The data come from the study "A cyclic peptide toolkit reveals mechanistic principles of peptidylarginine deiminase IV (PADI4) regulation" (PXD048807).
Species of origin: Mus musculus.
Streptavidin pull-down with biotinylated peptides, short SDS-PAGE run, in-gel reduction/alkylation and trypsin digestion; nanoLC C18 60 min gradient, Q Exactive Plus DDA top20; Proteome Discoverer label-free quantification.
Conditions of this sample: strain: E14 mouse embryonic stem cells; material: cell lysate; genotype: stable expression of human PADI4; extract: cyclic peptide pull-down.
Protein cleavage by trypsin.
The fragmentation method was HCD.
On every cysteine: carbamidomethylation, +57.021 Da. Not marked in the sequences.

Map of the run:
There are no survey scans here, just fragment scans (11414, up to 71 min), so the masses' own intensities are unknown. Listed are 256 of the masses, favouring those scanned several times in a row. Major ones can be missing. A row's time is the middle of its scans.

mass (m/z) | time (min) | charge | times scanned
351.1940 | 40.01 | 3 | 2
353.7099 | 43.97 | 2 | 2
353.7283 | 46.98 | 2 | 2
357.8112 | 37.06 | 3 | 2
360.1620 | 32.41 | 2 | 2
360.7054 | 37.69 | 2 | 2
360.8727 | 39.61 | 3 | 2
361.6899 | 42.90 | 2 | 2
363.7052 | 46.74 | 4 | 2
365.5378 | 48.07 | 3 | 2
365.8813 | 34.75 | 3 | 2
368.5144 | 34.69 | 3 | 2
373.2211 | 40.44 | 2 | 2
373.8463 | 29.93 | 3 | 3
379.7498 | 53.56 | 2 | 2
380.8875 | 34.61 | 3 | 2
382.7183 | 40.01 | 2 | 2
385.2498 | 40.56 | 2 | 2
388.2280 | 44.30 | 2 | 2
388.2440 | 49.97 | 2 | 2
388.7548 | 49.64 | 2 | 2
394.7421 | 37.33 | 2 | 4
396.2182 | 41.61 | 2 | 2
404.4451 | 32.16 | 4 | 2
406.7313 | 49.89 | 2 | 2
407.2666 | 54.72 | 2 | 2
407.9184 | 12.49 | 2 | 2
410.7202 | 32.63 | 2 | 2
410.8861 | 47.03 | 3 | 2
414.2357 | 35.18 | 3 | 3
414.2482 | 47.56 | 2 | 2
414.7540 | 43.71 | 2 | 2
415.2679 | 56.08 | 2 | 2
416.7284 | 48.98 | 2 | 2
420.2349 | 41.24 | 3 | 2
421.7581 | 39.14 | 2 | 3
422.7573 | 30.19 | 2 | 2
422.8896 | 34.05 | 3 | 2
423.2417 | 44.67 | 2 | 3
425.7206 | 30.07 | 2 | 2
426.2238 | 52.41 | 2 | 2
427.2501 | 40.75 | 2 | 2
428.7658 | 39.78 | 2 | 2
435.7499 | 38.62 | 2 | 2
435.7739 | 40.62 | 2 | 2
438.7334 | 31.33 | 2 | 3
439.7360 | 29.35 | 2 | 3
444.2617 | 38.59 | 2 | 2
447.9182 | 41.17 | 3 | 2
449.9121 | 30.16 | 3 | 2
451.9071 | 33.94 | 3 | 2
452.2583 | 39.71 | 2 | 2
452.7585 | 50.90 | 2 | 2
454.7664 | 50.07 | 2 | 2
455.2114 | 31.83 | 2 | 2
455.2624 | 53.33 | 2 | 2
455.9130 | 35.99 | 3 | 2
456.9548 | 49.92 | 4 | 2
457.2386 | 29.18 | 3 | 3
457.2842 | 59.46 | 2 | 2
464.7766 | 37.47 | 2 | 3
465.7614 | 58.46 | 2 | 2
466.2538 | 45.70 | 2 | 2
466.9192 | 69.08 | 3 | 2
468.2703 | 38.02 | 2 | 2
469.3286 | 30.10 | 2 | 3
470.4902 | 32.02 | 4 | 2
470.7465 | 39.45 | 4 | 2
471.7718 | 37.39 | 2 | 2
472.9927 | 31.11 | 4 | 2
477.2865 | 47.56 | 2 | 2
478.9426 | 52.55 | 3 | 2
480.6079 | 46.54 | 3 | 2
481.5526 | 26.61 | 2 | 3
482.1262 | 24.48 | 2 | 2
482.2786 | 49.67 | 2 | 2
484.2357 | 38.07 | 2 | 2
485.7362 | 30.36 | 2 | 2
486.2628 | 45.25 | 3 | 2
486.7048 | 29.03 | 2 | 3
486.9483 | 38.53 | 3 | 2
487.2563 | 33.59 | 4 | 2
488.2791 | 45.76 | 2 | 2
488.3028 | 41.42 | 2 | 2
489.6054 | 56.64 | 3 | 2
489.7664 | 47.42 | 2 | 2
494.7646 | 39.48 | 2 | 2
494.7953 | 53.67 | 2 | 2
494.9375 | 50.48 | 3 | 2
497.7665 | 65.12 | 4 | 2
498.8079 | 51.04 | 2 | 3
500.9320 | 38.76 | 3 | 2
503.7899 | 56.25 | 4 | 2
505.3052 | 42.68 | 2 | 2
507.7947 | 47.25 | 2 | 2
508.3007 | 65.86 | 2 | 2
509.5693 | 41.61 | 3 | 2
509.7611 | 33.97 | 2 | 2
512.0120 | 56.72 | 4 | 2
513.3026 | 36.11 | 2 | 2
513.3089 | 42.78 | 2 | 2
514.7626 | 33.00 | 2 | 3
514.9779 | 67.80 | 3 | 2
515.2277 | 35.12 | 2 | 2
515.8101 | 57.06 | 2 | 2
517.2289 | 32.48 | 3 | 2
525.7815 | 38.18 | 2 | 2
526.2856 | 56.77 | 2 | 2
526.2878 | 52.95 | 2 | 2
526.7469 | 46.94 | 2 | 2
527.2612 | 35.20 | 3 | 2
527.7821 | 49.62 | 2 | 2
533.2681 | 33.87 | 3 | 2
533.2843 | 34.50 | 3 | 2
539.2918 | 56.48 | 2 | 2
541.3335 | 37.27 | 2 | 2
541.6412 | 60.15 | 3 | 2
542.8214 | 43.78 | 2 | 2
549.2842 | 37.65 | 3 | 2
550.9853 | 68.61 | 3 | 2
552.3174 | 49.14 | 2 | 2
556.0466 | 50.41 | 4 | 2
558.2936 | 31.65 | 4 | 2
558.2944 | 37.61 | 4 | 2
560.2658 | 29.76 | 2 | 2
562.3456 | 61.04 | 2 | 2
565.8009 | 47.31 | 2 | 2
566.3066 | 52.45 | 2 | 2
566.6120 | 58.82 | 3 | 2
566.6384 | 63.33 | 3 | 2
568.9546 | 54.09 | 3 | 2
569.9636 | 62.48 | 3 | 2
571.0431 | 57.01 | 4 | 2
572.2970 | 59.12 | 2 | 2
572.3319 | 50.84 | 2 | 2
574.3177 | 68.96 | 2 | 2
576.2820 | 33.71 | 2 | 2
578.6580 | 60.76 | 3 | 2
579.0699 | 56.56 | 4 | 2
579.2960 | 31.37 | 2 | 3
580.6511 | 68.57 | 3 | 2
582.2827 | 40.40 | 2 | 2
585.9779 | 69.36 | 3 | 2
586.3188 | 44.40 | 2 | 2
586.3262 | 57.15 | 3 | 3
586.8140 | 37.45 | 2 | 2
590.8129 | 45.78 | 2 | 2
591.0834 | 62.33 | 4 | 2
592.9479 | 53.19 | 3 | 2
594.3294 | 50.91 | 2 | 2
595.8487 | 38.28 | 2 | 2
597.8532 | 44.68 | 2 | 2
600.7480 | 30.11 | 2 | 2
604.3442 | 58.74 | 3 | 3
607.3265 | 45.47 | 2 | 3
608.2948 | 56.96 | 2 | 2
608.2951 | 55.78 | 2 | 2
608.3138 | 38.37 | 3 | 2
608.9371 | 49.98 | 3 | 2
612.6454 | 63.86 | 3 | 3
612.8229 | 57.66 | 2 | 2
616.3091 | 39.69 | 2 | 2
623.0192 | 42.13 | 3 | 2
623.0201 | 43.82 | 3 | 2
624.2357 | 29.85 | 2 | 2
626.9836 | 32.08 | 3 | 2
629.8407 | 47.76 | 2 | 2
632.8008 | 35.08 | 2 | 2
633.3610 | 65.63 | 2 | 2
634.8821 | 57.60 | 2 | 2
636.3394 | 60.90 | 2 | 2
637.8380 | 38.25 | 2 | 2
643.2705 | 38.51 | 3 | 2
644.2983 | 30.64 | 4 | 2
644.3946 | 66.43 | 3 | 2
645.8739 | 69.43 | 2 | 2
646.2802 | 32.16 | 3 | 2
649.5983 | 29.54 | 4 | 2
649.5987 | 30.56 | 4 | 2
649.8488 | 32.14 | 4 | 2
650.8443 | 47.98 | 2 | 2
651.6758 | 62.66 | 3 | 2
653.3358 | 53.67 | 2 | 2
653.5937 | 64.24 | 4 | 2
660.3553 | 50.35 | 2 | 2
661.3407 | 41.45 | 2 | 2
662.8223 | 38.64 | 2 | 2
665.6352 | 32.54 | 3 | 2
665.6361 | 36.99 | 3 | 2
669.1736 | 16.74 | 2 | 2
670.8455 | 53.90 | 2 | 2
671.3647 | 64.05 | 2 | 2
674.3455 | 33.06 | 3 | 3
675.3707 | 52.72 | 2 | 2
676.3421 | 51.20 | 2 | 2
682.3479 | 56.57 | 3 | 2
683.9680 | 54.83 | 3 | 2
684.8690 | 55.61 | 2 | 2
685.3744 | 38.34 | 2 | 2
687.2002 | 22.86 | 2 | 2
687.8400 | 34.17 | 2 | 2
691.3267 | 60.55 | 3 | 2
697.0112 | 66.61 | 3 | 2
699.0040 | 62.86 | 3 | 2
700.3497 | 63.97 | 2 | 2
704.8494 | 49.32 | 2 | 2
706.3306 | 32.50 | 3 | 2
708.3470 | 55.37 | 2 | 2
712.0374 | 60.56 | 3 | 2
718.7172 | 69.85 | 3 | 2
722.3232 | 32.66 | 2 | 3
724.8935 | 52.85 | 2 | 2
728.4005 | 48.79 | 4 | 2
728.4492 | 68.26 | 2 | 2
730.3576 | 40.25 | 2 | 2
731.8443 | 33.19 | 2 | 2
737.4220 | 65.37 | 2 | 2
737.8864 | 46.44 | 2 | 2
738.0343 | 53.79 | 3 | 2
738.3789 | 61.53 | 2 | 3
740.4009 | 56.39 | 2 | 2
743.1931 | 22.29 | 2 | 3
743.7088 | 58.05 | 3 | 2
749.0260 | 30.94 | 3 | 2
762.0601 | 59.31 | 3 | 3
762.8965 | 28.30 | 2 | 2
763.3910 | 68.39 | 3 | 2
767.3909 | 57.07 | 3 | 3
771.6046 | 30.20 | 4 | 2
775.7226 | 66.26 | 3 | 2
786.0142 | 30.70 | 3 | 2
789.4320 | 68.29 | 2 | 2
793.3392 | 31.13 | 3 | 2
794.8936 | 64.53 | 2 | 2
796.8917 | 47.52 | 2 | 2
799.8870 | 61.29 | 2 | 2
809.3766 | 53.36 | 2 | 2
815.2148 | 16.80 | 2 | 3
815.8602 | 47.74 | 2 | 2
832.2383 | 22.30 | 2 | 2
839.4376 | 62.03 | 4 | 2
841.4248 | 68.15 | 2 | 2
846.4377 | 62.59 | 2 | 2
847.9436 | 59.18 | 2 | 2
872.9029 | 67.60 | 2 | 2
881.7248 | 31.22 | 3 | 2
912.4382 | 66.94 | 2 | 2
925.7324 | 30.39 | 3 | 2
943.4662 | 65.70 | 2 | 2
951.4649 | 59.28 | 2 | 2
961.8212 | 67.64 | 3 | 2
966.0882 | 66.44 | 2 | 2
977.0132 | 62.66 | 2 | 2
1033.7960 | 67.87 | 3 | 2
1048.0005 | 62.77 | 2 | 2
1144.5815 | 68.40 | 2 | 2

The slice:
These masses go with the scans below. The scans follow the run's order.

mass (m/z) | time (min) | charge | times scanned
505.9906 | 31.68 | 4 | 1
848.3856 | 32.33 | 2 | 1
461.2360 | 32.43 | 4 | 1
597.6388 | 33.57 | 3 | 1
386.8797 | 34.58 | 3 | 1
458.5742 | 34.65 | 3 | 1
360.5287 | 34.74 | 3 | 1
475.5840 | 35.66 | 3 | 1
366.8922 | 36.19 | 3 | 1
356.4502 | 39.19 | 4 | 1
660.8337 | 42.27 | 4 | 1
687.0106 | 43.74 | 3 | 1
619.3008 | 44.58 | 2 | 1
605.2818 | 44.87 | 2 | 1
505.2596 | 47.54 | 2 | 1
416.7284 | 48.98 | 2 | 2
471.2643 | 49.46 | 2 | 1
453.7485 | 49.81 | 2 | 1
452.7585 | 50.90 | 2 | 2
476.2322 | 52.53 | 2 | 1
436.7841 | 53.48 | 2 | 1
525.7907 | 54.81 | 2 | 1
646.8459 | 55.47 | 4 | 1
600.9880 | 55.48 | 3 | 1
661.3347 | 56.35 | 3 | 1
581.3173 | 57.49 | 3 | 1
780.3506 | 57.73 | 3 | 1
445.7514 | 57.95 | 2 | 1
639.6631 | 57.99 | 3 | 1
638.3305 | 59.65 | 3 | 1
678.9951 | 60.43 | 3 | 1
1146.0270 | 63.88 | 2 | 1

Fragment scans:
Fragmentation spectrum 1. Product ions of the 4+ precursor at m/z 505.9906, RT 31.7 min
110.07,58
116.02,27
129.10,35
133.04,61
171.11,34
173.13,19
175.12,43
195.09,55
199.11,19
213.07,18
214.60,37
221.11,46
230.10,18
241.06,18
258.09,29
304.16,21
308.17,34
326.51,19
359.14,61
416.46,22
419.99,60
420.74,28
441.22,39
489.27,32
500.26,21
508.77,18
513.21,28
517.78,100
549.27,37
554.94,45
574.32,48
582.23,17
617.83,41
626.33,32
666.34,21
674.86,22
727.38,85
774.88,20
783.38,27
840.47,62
Match: CPTPGCNSLGHLTGKHER (0.99)
Identified fragments: 517.78 y9^2+; 727.38 y6; 840.47 y7; 133.04 a1; 359.14 b3; 110.07 imm H; 195.09 GH internal; 574.32 y10^2+; 221.11 y3^2+; 554.94 y15^3+; 175.12 y1; 617.83 y11^2+; 441.22 y3; 308.17 LGH internal; 171.11 LG internal; 489.27 y8^2+; 626.33 y5; 258.09 b2; 513.21 b5; 420.74 y7^2+; 783.38 y14^2+; 674.86 y12^2+; 416.46 y15^4+; 666.34 y12-NH3^2+; 304.16 y2; 326.51 y8^3+; 199.11 PT internal; 230.10 a2; 508.77 y9-H2O^2+; 582.23 b11-H2O^2+

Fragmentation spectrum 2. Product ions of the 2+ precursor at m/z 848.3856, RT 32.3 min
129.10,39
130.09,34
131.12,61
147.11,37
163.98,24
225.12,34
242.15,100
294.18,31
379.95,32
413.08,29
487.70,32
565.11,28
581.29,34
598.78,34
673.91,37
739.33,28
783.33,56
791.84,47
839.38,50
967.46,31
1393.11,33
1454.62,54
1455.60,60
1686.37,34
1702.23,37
Match: LQEEDGGKEEEASFK (0.99)
Identified fragments: 242.15 b2; 783.33 y14-NH3^2+; 1454.62 y13; 839.38 y7; 791.84 y14^2+; 129.10 y1-H2O; 147.11 y1; 130.09 y1-NH3; 581.29 y5; 598.78 y11^2+; 225.12 b2-NH3; 967.46 y8; 294.18 y2

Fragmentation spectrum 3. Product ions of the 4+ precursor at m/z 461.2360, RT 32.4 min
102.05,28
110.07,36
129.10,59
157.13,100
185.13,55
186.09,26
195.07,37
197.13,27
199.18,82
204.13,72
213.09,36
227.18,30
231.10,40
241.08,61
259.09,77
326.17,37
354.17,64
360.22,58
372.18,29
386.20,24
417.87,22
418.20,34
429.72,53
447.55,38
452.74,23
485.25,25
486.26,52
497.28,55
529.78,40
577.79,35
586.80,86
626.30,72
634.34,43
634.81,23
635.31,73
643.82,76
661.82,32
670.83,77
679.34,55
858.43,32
Match: EEILANGGSLSHHHGVGK (0.99)
Identified fragments: 157.13 LA-CO internal; 586.80 y12^2+; 199.18 IL-CO internal; 259.09 b2; 670.83 y14-NH3^2+; 643.82 y13^2+; 635.31 y13-NH3^2+; 204.13 y2; 354.17 b3-H2O; 241.08 b2-H2O; 129.10 y1-H2O; 360.22 y4; 497.28 y5; 679.34 y14^2+; 185.13 LA internal; 429.72 y8^2+; 486.26 y9^2+; 634.34 y6; 529.78 y10^2+; 231.10 a2; 110.07 imm H; 577.79 y12-H2O^2+; 858.43 y8; 227.18 IL internal; 372.18 b3; 102.05 a1; 186.09 AN internal; 386.20 y7^2+; 634.81 y13-H2O^2+

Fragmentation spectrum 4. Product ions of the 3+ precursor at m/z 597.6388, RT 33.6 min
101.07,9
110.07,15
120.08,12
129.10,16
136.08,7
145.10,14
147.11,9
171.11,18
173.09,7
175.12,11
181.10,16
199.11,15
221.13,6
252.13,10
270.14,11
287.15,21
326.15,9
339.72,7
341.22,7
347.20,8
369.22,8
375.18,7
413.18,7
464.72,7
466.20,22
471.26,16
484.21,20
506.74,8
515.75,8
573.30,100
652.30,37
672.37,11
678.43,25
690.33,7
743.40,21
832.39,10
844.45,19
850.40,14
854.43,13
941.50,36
Match: STHSAPAPTPTAVPEATR (0.99)
Identified fragments: 573.30 y5; 652.30 b7; 941.50 y9; 466.20 b5-H2O; 287.15 y5^2+; 743.40 y7; 484.21 b5; 844.45 y8; 171.11 AV internal; 471.26 y9^2+; 181.10 PT-H2O internal; 199.11 PT internal; 110.07 imm H; 850.40 b9; 145.10 TA-CO internal; 672.37 y6; 270.14 APT internal; 175.12 y1; 252.13 APT-H2O internal; 832.39 b9-H2O; 326.15 b3; 347.20 y3; 515.75 b11-H2O^2+; 369.22 PTAV internal; 375.18 b8^2+; 173.09 TA internal; 413.18 b4

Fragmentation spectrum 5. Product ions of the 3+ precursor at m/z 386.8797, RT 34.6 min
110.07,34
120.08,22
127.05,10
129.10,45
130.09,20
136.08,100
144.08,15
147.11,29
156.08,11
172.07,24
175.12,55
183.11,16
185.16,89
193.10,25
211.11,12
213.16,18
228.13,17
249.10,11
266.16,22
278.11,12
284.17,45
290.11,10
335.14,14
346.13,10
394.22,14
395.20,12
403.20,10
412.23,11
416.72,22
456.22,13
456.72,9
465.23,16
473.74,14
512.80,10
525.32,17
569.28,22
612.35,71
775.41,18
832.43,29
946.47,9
Match: VLNGYSLQHK (0.99)
Identified fragments: 136.08 imm Y; 185.16 a2; 612.35 y5; 129.10 y1-H2O; 284.17 y2; 110.07 imm H; 832.43 y7; 147.11 y1; 172.07 NG internal; 416.72 y7^2+; 266.16 y2-H2O; 130.09 y1-NH3; 213.16 b2; 775.41 y6; 228.13 LN internal; 525.32 y4; 465.23 y8-NH3^2+; 144.08 NG-CO internal; 335.14 NGY internal; 394.22 y3-H2O; 473.74 y8^2+; 395.20 y3-NH3; 412.23 y3; 946.47 y8

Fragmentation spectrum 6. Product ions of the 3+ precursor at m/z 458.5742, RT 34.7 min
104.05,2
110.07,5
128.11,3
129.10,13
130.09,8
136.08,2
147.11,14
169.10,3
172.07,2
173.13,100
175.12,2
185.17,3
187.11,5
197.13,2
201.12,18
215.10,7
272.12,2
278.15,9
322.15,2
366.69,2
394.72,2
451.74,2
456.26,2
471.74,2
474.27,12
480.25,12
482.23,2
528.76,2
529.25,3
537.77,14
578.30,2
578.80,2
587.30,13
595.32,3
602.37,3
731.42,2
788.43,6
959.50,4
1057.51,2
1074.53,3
Match: SLVDGNGEKPVMK (0.99)
Identified fragments: 173.13 a2; 201.12 b2; 537.77 y10^2+; 147.11 y1; 587.30 y11^2+; 129.10 y1-H2O; 480.25 y9^2+; 474.27 y4; 278.15 y2; 130.09 y1-NH3; 215.10 VD internal; 788.43 y7; 187.11 VD-CO internal; 959.50 y9; 602.37 y5; 1074.53 y10; 529.25 y10-NH3^2+; 451.74 y8^2+; 456.26 y4-H2O; 197.13 PV internal; 578.80 y11-H2O^2+ isotope; 471.74 y9-NH3^2+; 528.76 y10-H2O^2+; 578.30 y11-H2O^2+; 731.42 y6; 172.07 GN internal; 394.72 y7^2+; 272.12 VDG internal; 104.05 imm M

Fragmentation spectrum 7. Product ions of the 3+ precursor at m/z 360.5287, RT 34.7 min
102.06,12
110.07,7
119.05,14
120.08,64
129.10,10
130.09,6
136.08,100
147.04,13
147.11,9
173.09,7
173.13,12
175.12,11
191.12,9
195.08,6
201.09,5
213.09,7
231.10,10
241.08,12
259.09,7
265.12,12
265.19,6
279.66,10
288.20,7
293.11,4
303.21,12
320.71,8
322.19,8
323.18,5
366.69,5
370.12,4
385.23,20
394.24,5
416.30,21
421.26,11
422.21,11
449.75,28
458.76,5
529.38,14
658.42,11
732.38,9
Match: YEEELLRK (0.99)
Identified fragments: 136.08 imm Y; 449.75 y7-H2O^2+; 416.30 y3; 385.23 y6-H2O^2+; 529.38 y4; 303.21 y2; 265.12 a2; 241.08 EE-H2O internal; 102.06 imm E; 658.42 y5; 129.10 y1-H2O; 231.10 EE-CO internal; 147.11 y1; 320.71 y5-H2O^2+; 259.09 EE internal; 130.09 y1-NH3; 265.19 y4^2+; 458.76 y7^2+; 394.24 y6^2+; 293.11 b2

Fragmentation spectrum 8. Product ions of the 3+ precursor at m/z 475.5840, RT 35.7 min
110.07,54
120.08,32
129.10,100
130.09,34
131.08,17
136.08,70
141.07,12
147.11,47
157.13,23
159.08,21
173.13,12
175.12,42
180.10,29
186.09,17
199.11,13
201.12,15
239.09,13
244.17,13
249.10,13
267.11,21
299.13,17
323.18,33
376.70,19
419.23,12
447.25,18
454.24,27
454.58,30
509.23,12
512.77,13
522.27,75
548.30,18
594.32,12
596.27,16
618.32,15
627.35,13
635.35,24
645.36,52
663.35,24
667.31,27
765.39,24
Match: ASIEHEIPTATQK (0.99)
Identified fragments: 129.10 y1-H2O; 110.07 imm H; 645.36 y6; 147.11 y1; 130.09 y1-NH3; 323.18 y6^2+; 180.10 y3-NH3^2+; 667.31 b6; 159.08 b2; 548.30 y5; 447.25 y4; 131.08 a2; 627.35 y6-H2O; 244.17 a3; 512.77 y9^2+; 141.07 b2-H2O; 509.23 IEHE internal

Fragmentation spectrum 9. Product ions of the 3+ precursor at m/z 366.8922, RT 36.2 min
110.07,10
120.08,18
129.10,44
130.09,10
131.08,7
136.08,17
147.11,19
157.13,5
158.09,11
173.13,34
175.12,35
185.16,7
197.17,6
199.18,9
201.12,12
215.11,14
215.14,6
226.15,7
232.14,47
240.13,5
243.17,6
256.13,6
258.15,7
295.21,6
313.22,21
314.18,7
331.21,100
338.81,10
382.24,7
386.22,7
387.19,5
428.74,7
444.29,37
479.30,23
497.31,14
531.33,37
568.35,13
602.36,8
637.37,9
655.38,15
Match: KALPSASLVGR (0.99)
Identified fragments: 331.21 y3; 232.14 y2; 444.29 y4; 531.33 y5; 175.12 y1; 173.13 SL-CO internal; 479.30 b5-H2O; 313.22 b3; 655.38 b7; 215.11 y2-NH3; 497.31 b5; 568.35 b6; 201.12 SL internal; 158.09 y1-NH3; 637.37 b7-H2O; 602.36 y6; 314.18 y3-NH3; 295.21 b3-H2O; 256.13 PSA internal

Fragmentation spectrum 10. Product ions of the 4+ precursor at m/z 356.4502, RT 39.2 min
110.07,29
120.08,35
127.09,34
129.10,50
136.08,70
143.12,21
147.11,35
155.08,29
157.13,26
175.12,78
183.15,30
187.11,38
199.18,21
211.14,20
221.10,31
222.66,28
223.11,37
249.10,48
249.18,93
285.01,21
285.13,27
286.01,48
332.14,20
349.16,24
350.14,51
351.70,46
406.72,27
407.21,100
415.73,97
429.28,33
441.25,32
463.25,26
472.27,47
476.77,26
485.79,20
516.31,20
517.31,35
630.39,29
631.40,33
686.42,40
Match: QHTLLQEELRR (0.99)
Identified fragments: 407.21 y6-NH3^2+; 415.73 y6^2+; 175.12 y1; 350.14 b3-NH3; 249.10 b2-NH3; 472.27 y7^2+; 351.70 y5^2+; 110.07 imm H; 222.66 y3^2+; 406.72 y6-H2O^2+; 349.16 b3-H2O

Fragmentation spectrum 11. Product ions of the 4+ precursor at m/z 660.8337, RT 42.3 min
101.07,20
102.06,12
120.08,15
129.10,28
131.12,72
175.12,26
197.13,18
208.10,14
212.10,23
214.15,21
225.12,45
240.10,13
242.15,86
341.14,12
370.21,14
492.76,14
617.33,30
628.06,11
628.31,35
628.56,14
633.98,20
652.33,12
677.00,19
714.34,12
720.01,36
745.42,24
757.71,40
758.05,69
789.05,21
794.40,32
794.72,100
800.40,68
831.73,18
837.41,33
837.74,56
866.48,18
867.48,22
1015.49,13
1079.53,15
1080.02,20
Match: LQQLEEVRQQEEEQQKEELAR (0.90)
Identified fragments: 242.15 b2; 758.05 y18^3+ isotope; 800.40 y19^3+; 225.12 b2-NH3; 757.71 y18^3+; 720.01 y17^3+; 617.33 y5; 175.12 y1; 745.42 y6; 214.15 a2; 101.07 imm Q; 633.98 y15^3+; 677.00 y16^3+; 1079.53 y17^2+; 492.76 y8-NH3^2+; 370.21 b3; 102.06 imm E

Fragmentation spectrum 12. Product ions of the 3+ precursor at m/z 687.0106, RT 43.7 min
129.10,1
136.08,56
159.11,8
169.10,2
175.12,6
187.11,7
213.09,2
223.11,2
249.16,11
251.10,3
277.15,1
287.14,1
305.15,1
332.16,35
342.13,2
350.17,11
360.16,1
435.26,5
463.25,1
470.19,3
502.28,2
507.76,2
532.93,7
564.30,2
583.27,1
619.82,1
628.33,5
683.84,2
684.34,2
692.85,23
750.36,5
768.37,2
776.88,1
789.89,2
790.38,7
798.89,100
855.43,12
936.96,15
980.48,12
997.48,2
Match: VSYIPDEQITQGPENGRR (0.99)
Identified fragments: 798.89 y14^2+; 136.08 imm Y; 332.16 b3-H2O; 692.85 y12^2+; 936.96 y16^2+; 980.48 y17^2+; 855.43 y15^2+; 249.16 YI-CO internal; 350.17 b3; 159.11 a2; 187.11 b2; 790.38 y14-NH3^2+; 175.12 y1; 750.36 y13^2+; 435.26 a4; 628.33 y11^2+; 251.10 SY internal; 470.19 PDEQ internal; 768.37 y7-NH3; 683.84 y12-H2O^2+; 213.09 PD internal; 997.48 y9-NH3; 502.28 y4; 223.11 SY-CO internal; 789.89 y14-H2O^2+; 564.30 y10^2+; 684.34 y12-NH3^2+; 342.13 PDE internal; 169.10 b2-H2O; 507.76 y9^2+; 463.25 b4; 277.15 YI internal; 583.27 PDEQI internal

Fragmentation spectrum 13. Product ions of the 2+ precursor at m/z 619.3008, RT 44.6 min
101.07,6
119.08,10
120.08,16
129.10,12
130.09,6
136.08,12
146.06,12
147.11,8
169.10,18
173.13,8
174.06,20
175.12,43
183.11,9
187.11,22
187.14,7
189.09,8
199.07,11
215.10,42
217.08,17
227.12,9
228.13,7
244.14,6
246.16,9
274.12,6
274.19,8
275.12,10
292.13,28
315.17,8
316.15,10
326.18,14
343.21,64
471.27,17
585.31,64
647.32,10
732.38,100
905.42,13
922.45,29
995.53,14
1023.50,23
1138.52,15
Match: no confident match

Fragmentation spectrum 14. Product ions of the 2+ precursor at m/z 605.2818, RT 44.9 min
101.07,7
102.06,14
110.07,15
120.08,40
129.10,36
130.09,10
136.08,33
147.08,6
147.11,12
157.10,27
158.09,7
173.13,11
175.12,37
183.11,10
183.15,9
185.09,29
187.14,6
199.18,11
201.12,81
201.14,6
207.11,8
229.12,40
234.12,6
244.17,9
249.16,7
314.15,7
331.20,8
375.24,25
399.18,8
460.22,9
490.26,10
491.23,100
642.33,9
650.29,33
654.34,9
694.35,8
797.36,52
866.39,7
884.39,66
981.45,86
Match: VEPSFCDSLR (0.99)
Identified fragments: 491.23 y8^2+; 981.45 y8; 201.12 a2; 884.39 y7; 797.36 y6; 229.12 b2; 120.08 imm F; 175.12 y1; 650.29 y5; 185.09 PS internal; 157.10 PS-CO internal; 375.24 y3; 102.06 imm E; 490.26 y4; 399.18 y6^2+; 866.39 y7-H2O; 158.09 y1-NH3

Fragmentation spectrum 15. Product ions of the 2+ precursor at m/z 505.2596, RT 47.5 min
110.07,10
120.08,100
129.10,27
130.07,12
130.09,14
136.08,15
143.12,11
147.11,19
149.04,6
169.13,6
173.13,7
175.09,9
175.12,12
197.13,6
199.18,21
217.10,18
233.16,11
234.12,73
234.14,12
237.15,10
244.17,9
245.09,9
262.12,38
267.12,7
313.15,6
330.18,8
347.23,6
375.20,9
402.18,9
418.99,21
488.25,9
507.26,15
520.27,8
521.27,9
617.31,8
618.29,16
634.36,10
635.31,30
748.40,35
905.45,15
Match: NFIQCLSK (0.99)
Identified fragments: 120.08 imm F; 234.12 a2; 262.12 b2; 748.40 y6; 635.31 y5; 129.10 y1-H2O; 147.11 y1; 618.29 y5-NH3; 507.26 y4; 130.09 y1-NH3; 234.14 y2; 375.20 b3; 245.09 b2-NH3; 402.18 IQC internal; 617.31 y5-H2O; 347.23 y3

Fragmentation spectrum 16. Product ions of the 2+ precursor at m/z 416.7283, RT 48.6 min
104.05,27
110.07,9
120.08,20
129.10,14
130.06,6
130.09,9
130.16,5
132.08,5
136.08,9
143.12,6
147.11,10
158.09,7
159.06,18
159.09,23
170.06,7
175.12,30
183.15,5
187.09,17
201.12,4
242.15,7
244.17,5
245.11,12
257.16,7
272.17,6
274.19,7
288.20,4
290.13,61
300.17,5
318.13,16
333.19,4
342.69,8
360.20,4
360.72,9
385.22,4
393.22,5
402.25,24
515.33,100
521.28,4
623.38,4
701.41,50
Match: TSEINLR (0.75)
Identified fragments: 515.33 y4; 290.13 a3; 175.12 y1; 402.25 y3; 318.13 b3; 158.09 y1-NH3; 385.22 y3-NH3; 288.20 y2

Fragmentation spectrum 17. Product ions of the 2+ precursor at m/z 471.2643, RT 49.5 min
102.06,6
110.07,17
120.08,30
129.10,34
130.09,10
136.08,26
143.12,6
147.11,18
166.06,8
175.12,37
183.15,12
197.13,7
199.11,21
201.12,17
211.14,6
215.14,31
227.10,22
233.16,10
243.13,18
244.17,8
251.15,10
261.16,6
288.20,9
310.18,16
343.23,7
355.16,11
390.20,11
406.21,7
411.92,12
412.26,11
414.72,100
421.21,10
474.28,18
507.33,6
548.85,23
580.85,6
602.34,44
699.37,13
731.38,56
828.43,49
Match: LPEQWLR (0.99)
Identified fragments: 414.72 y6^2+; 731.38 y5; 828.43 y6; 602.34 y4; 175.12 y1; 227.10 PE internal; 199.11 PE-CO internal; 474.28 y3; 183.15 a2; 355.16 PEQ internal; 288.20 y2; 406.21 y6-NH3^2+; 211.14 b2; 102.06 imm E

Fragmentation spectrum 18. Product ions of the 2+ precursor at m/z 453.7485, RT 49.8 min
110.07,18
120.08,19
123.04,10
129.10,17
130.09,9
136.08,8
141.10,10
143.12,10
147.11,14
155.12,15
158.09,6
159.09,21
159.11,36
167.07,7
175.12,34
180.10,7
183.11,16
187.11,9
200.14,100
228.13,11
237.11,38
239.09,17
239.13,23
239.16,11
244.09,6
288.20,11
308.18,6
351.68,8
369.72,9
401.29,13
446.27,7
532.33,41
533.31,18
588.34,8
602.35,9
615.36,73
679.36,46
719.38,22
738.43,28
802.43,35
Match: NIM(+15.99)MLLR (0.98)
Identified fragments: 200.14 a2; 615.36 y5-CH4SO; 679.36 y5; 532.33 y4; 175.12 y1; 401.29 y3; 228.13 b2; 288.20 y2; 158.09 y1-NH3

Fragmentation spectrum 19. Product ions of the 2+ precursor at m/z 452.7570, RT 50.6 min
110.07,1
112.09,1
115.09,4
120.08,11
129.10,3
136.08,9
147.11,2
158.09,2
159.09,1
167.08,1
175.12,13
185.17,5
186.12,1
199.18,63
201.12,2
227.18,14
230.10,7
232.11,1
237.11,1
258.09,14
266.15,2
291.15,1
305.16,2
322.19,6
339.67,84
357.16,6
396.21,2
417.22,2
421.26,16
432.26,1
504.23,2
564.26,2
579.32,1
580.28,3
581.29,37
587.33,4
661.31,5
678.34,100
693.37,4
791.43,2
Match: ILPCVFR (0.99)
Identified fragments: 678.34 y5; 339.67 y5^2+; 199.18 a2; 581.29 y4; 421.26 y3; 227.18 b2; 258.09 PC internal; 175.12 y1; 120.08 imm F; 230.10 PC-CO internal; 357.16 PCV internal; 322.19 y2; 661.31 y5-NH3; 158.09 y1-NH3; 791.43 y6; 305.16 y2-NH3; 504.23 PCVF internal; 396.21 y6^2+; 564.26 y4-NH3; 291.15 y4^2+; 112.09 imm R-NH3

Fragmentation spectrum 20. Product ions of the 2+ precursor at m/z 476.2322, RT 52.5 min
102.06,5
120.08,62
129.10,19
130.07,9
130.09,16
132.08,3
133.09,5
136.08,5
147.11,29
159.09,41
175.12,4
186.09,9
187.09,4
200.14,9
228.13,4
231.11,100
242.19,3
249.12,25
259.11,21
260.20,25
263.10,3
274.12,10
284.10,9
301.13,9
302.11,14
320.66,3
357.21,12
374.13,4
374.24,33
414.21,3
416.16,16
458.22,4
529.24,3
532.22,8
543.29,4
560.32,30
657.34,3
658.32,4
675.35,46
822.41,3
Match: EFDWNLK (0.99)
Identified fragments: 120.08 imm F; 675.35 y5; 159.09 imm W; 374.24 y3; 560.32 y4; 147.11 y1; 249.12 a2; 260.20 y2; 259.11 b2-H2O; 129.10 y1-H2O; 130.09 y1-NH3; 416.16 DWN internal; 302.11 DW internal; 357.21 y3-NH3; 274.12 DW-CO internal; 200.14 NL-CO internal; 301.13 WN internal; 102.06 a1; 543.29 y4-NH3; 228.13 NL internal; 374.13 b3-H2O; 658.32 y5-NH3; 263.10 FD internal; 414.21 WNL internal; 242.19 y2-H2O; 529.24 DWNL internal; 657.34 y5-H2O; 822.41 y6

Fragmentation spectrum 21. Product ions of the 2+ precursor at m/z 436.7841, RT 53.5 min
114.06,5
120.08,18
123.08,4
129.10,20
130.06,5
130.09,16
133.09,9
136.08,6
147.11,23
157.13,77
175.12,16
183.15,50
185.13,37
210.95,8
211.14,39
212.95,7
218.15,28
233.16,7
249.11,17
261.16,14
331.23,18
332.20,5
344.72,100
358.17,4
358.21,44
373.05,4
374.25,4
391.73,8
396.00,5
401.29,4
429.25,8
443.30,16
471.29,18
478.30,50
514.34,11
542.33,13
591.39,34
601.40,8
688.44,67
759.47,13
Match: IAPLFLAK (0.99)
Identified fragments: 344.72 y6^2+; 157.13 a2; 688.44 y6; 183.15 PL-CO internal; 478.30 y4; 358.21 PLF internal; 211.14 PL internal; 185.13 b2; 591.39 y5; 218.15 y2; 147.11 y1; 129.10 y1-H2O; 471.29 PLFL internal; 120.08 imm F; 331.23 y3; 130.09 y1-NH3; 261.16 LF internal; 542.33 b5; 759.47 y7; 514.34 a5; 429.25 APLF internal; 233.16 LF-CO internal; 332.20 FLA internal

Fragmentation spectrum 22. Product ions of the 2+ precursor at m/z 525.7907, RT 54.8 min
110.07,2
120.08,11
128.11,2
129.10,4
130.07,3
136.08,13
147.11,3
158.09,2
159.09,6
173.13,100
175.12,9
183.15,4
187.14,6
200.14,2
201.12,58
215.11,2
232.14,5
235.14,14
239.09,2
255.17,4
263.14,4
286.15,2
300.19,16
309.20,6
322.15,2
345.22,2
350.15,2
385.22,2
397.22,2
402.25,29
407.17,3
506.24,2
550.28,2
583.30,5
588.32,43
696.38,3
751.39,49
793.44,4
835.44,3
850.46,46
Match: SIVYWGIGR (0.99)
Identified fragments: 173.13 a2; 201.12 b2; 751.39 y6; 850.46 y7; 588.32 y5; 402.25 y4; 300.19 b3; 235.14 VY-CO internal; 136.08 imm Y; 175.12 y1; 159.09 imm W; 232.14 y2; 263.14 VY internal; 407.17 YWG internal; 286.15 y5-NH3^2+; 506.24 VYWG internal; 158.09 y1-NH3; 322.15 YW-CO internal; 350.15 YW internal; 345.22 y3; 215.11 y2-NH3; 385.22 y4-NH3

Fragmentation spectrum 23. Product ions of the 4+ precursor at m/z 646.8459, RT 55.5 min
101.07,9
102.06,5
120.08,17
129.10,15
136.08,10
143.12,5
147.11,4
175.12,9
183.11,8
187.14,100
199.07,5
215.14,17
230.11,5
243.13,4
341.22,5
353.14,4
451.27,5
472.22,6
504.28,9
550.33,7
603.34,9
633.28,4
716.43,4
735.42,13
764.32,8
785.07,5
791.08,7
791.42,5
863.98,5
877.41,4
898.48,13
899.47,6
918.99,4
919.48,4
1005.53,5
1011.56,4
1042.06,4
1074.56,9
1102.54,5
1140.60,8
Match: TIESATQQTDKLKELYGQVLYR (0.90)
Identified fragments: 187.14 a2; 215.14 b2; 735.42 y6; 898.48 y7; 136.08 imm Y; 504.28 QVLY internal; 175.12 y1; 101.07 imm Q; 1140.60 y9; 550.33 y4; 341.22 QVL internal; 230.11 TQ internal; 102.06 imm E; 451.27 y3; 918.99 y15-NH3^2+; 1011.56 y8; 243.13 IE internal; 1042.06 y17^2+

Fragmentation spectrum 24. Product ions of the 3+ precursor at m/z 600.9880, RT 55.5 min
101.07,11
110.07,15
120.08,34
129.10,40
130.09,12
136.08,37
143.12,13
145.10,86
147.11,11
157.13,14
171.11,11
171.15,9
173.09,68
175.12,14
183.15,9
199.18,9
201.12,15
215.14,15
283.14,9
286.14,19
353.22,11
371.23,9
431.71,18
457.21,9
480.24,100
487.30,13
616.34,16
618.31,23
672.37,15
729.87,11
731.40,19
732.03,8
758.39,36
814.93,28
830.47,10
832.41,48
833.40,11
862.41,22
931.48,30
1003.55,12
Match: TALGDIGNKVSEELQAR (0.99)
Identified fragments: 145.10 a2; 173.09 b2; 832.41 y7; 758.39 y14^2+; 931.48 y8; 814.93 y15^2+; 286.14 LGD internal; 616.34 y5; 672.37 y12^2+; 175.12 y1; 487.30 y4; 143.12 LG-CO internal; 171.11 LG internal; 101.07 imm Q; 729.87 y13^2+

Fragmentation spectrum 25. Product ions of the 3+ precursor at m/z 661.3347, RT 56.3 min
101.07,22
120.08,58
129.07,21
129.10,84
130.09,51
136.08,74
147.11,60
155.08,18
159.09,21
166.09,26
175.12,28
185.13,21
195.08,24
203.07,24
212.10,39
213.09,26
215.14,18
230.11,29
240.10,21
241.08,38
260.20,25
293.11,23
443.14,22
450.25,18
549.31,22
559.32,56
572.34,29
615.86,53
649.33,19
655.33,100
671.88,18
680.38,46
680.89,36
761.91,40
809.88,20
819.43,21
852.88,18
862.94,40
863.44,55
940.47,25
Match: QESDYEILERFPGASLK (0.99)
Identified fragments: 655.33 p-H2O^3+; 129.10 y1-H2O; 136.08 imm Y; 147.11 y1; 120.08 imm F; 559.32 y10^2+; 863.44 y15^2+ isotope; 615.86 y11^2+; 130.09 y1-NH3; 680.38 y12^2+; 761.91 y13^2+; 862.94 y15^2+; 241.08 b2-NH3; 230.11 a2; 572.34 y6; 260.20 y2; 203.07 SD internal; 293.11 YE internal; 443.14 b4-NH3; 101.07 a1; 819.43 y14^2+; 129.07 GA internal; 240.10 b2-H2O; 809.88 b14-NH3^2+; 155.08 PG internal

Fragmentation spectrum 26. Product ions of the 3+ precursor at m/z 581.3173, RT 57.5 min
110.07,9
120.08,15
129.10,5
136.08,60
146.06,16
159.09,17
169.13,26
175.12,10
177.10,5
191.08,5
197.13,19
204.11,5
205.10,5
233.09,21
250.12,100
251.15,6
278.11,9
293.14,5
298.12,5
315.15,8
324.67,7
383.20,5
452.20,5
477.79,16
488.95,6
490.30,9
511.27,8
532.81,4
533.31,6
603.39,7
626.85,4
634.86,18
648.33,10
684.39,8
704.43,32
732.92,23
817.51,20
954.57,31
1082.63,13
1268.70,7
Match: NYPVWQHITLTTLR (0.99)
Identified fragments: 250.12 a2; 136.08 imm Y; 704.43 y6; 954.57 y8; 169.13 PV-CO internal; 732.92 y12^2+; 817.51 y7; 197.13 PV internal; 634.86 y10^2+; 159.09 imm W; 477.79 y8^2+; 1082.63 y9; 175.12 y1; 648.33 PVWQH internal; 490.30 y4; 110.07 imm H; 278.11 b2; 684.39 y11^2+; 511.27 PVWQ internal; 315.15 WQ internal; 603.39 y5; 1268.70 y10; 251.15 HI internal; 488.95 y12^3+; 533.31 y9-NH3^2+; 383.20 PVW internal; 452.20 WQH internal; 532.81 y9-H2O^2+

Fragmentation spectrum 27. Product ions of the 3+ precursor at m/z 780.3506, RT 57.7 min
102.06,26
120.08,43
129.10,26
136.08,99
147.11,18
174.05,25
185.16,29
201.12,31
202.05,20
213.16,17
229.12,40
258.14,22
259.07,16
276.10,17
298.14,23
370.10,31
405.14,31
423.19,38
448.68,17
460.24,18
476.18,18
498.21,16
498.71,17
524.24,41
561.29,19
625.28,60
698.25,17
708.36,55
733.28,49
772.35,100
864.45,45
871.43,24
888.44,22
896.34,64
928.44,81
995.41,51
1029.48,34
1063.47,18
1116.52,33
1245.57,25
Match: W(+31.99)GEAGAEYVVESTGVFTTM(+15.99)EK (0.90)
Identified fragments: 772.35 y6; 136.08 imm Y; 928.44 y8; 896.34 b8; 625.28 y5; 708.36 y6-CH4SO; 995.41 b9; 733.28 b7; 864.45 y8-CH4SO; 120.08 imm F; 524.24 y4; 229.12 VE internal; 423.19 y3; 1029.48 y9; 1116.52 y10; 201.12 VE-CO internal; 405.14 b3; 102.06 imm E; 129.10 y1-H2O; 1245.57 y11; 871.43 y7; 258.14 y2-H2O; 561.29 y5-CH4SO; 476.18 b4; 147.11 y1; 460.24 y4-CH4SO; 276.10 b2

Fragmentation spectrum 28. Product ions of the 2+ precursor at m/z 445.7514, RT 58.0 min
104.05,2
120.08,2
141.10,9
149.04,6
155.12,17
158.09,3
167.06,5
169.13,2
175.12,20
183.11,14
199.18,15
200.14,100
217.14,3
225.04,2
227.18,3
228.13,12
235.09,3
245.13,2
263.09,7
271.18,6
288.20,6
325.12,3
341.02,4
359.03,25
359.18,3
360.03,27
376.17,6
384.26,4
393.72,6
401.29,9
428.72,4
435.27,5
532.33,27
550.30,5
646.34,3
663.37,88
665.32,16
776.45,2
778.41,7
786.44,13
Relative to scan 18, the neutral mass is about 15.99 Da lighter. Recurring here: that scan's b2, y1, y2, y3 and y4. Shifted by that mass: scan 18's y5 to 663.37.
Match: NIMMLLR (0.99)
Identified fragments: 200.14 a2; 663.37 y5; 532.33 y4; 175.12 y1; 199.18 LL-CO internal; 228.13 b2; 401.29 y3; 263.09 MM internal; 271.18 y2-NH3; 288.20 y2; 376.17 IMM internal; 384.26 y3-NH3; 227.18 LL internal; 158.09 y1-NH3; 217.14 IM-CO internal; 235.09 MM-CO internal; 646.34 y5-NH3; 359.18 b3; 104.05 imm M; 245.13 IM internal; 776.45 y6

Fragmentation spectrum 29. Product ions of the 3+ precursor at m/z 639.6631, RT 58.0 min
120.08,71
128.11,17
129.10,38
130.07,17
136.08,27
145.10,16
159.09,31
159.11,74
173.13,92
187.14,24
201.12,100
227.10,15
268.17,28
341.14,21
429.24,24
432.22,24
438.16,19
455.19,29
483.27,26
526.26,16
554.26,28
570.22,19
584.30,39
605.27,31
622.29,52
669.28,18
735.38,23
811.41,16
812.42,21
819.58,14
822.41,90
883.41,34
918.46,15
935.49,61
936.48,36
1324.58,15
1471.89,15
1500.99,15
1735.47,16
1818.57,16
Match: VTIDPENNVISIW(+3.99)NNGK (0.90)
Identified fragments: 201.12 b2; 173.13 a2; 822.41 y7; 935.49 y8; 622.29 y5; 129.10 y1-H2O; 883.41 b8; 159.09 imm W; 605.27 y5-NH3; 455.19 PENN internal; 554.26 PENNV internal; 429.24 b4; 432.22 y4; 735.38 y6; 341.14 PEN internal; 227.10 PE internal; 918.46 y8-NH3

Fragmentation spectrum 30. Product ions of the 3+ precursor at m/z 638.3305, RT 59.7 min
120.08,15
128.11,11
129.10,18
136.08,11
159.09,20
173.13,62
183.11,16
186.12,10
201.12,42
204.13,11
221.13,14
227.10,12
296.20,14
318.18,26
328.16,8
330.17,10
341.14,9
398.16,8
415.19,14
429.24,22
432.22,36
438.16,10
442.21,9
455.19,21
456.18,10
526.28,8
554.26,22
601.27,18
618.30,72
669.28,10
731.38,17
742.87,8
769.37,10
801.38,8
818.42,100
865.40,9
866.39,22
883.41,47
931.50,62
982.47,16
Against scan 29, this peptide measures about 4.00 Da lighter. The peaks in common include scan 29's b2, b4, b8 and y4. Shifted by that mass: that scan's y5 to 618.30, y6 to 731.38, y7 to 818.42, y8 to 931.50.
Match: VTIDPENNVISIWNNGK (0.99)
Identified fragments: 818.42 y7; 618.30 y5; 173.13 a2; 931.50 y8; 883.41 b8; 201.12 b2; 432.22 y4; 318.18 y3; 554.26 PENNV internal; 429.24 b4; 866.39 b8-NH3; 455.19 PENN internal; 159.09 imm W; 129.10 y1-H2O; 601.27 y5-NH3; 731.38 y6; 982.47 b9; 183.11 b2-H2O; 296.20 b3-H2O; 415.19 y4-NH3; 227.10 PE internal; 204.13 y2; 769.37 b7; 186.12 y2-H2O; 330.17 TID internal; 341.14 PEN internal; 865.40 b8-H2O; 526.28 b5; 801.38 y7-NH3; 742.87 y13^2+; 328.16 NNV internal

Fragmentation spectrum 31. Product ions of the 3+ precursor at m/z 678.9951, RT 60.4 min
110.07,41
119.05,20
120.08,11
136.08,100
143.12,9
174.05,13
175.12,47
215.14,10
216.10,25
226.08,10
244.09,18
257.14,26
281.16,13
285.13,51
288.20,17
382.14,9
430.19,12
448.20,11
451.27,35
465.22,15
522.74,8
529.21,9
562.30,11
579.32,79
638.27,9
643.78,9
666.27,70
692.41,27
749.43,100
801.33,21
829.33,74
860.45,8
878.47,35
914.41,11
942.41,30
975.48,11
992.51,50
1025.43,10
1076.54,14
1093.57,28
Match: TFSFCGTIEYMAPEIIR (0.90)
Identified fragments: 136.08 imm Y; 992.51 y8; 175.12 y1; 801.33 b7; 288.20 y2; 120.08 imm F; 914.41 b8; 975.48 y8-NH3; 1025.43 b9-H2O

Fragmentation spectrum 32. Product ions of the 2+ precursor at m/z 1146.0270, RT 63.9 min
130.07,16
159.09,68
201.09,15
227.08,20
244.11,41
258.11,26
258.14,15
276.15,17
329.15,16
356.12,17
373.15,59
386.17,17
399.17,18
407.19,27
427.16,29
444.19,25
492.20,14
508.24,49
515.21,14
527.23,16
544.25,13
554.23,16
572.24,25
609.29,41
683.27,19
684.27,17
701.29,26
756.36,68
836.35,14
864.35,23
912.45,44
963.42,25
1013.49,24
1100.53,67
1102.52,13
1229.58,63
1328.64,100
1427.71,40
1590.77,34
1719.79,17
Match: WGEAGAEYVVESTGVFTTMEK (0.99)
Identified fragments: 1328.64 y12; 756.36 y6; 159.09 imm W; 1100.53 y10; 1229.58 y11; 373.15 b3; 508.24 y4; 912.45 y8; 609.29 y5; 244.11 b2; 1427.71 y13; 1590.77 y14; 407.19 y3; 258.11 GEA internal; 701.29 b7; 963.42 b9; 572.24 b6; 444.19 b4; 1013.49 y9; 864.35 b8; 683.27 b7-H2O; 276.15 y2; 554.23 b6-H2O; 329.15 EAGA internal; 258.14 y2-H2O; 201.09 EA internal; 836.35 a8; 544.25 a6

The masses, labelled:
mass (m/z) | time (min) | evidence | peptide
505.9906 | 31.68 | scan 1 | CPTPGCNSLGHLTGKHER
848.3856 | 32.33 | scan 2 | LQEEDGGKEEEASFK
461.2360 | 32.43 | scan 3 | EEILANGGSLSHHHGVGK
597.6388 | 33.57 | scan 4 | STHSAPAPTPTAVPEATR
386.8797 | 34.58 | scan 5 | VLNGYSLQHK
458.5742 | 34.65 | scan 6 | SLVDGNGEKPVMK
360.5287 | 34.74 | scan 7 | YEEELLRK
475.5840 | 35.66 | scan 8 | ASIEHEIPTATQK
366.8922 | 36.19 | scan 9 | KALPSASLVGR
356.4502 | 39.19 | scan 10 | QHTLLQEELRR
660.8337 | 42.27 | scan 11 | LQQLEEVRQQEEEQQKEELAR
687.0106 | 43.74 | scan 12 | VSYIPDEQITQGPENGRR
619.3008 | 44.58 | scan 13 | unlabelled
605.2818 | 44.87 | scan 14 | VEPSFCDSLR
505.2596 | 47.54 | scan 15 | NFIQCLSK
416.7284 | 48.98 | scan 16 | TSEINLR (uncertain)
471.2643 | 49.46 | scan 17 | LPEQWLR
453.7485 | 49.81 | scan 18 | NIM(+15.99)MLLR
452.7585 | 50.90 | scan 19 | ILPCVFR
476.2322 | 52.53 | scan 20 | EFDWNLK
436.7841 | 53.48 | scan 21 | IAPLFLAK
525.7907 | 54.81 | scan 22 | SIVYWGIGR
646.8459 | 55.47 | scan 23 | TIESATQQTDKLKELYGQVLYR
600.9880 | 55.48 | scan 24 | TALGDIGNKVSEELQAR
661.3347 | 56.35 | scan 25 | QESDYEILERFPGASLK
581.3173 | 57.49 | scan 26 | NYPVWQHITLTTLR
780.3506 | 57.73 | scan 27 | W(+31.99)GEAGAEYVVESTGVFTTM(+15.99)EK
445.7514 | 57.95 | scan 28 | NIMMLLR
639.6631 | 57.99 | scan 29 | VTIDPENNVISIW(+3.99)NNGK
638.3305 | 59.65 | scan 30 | VTIDPENNVISIWNNGK
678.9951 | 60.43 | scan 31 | TFSFCGTIEYMAPEIIR
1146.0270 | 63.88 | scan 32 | WGEAGAEYVVESTGVFTTMEK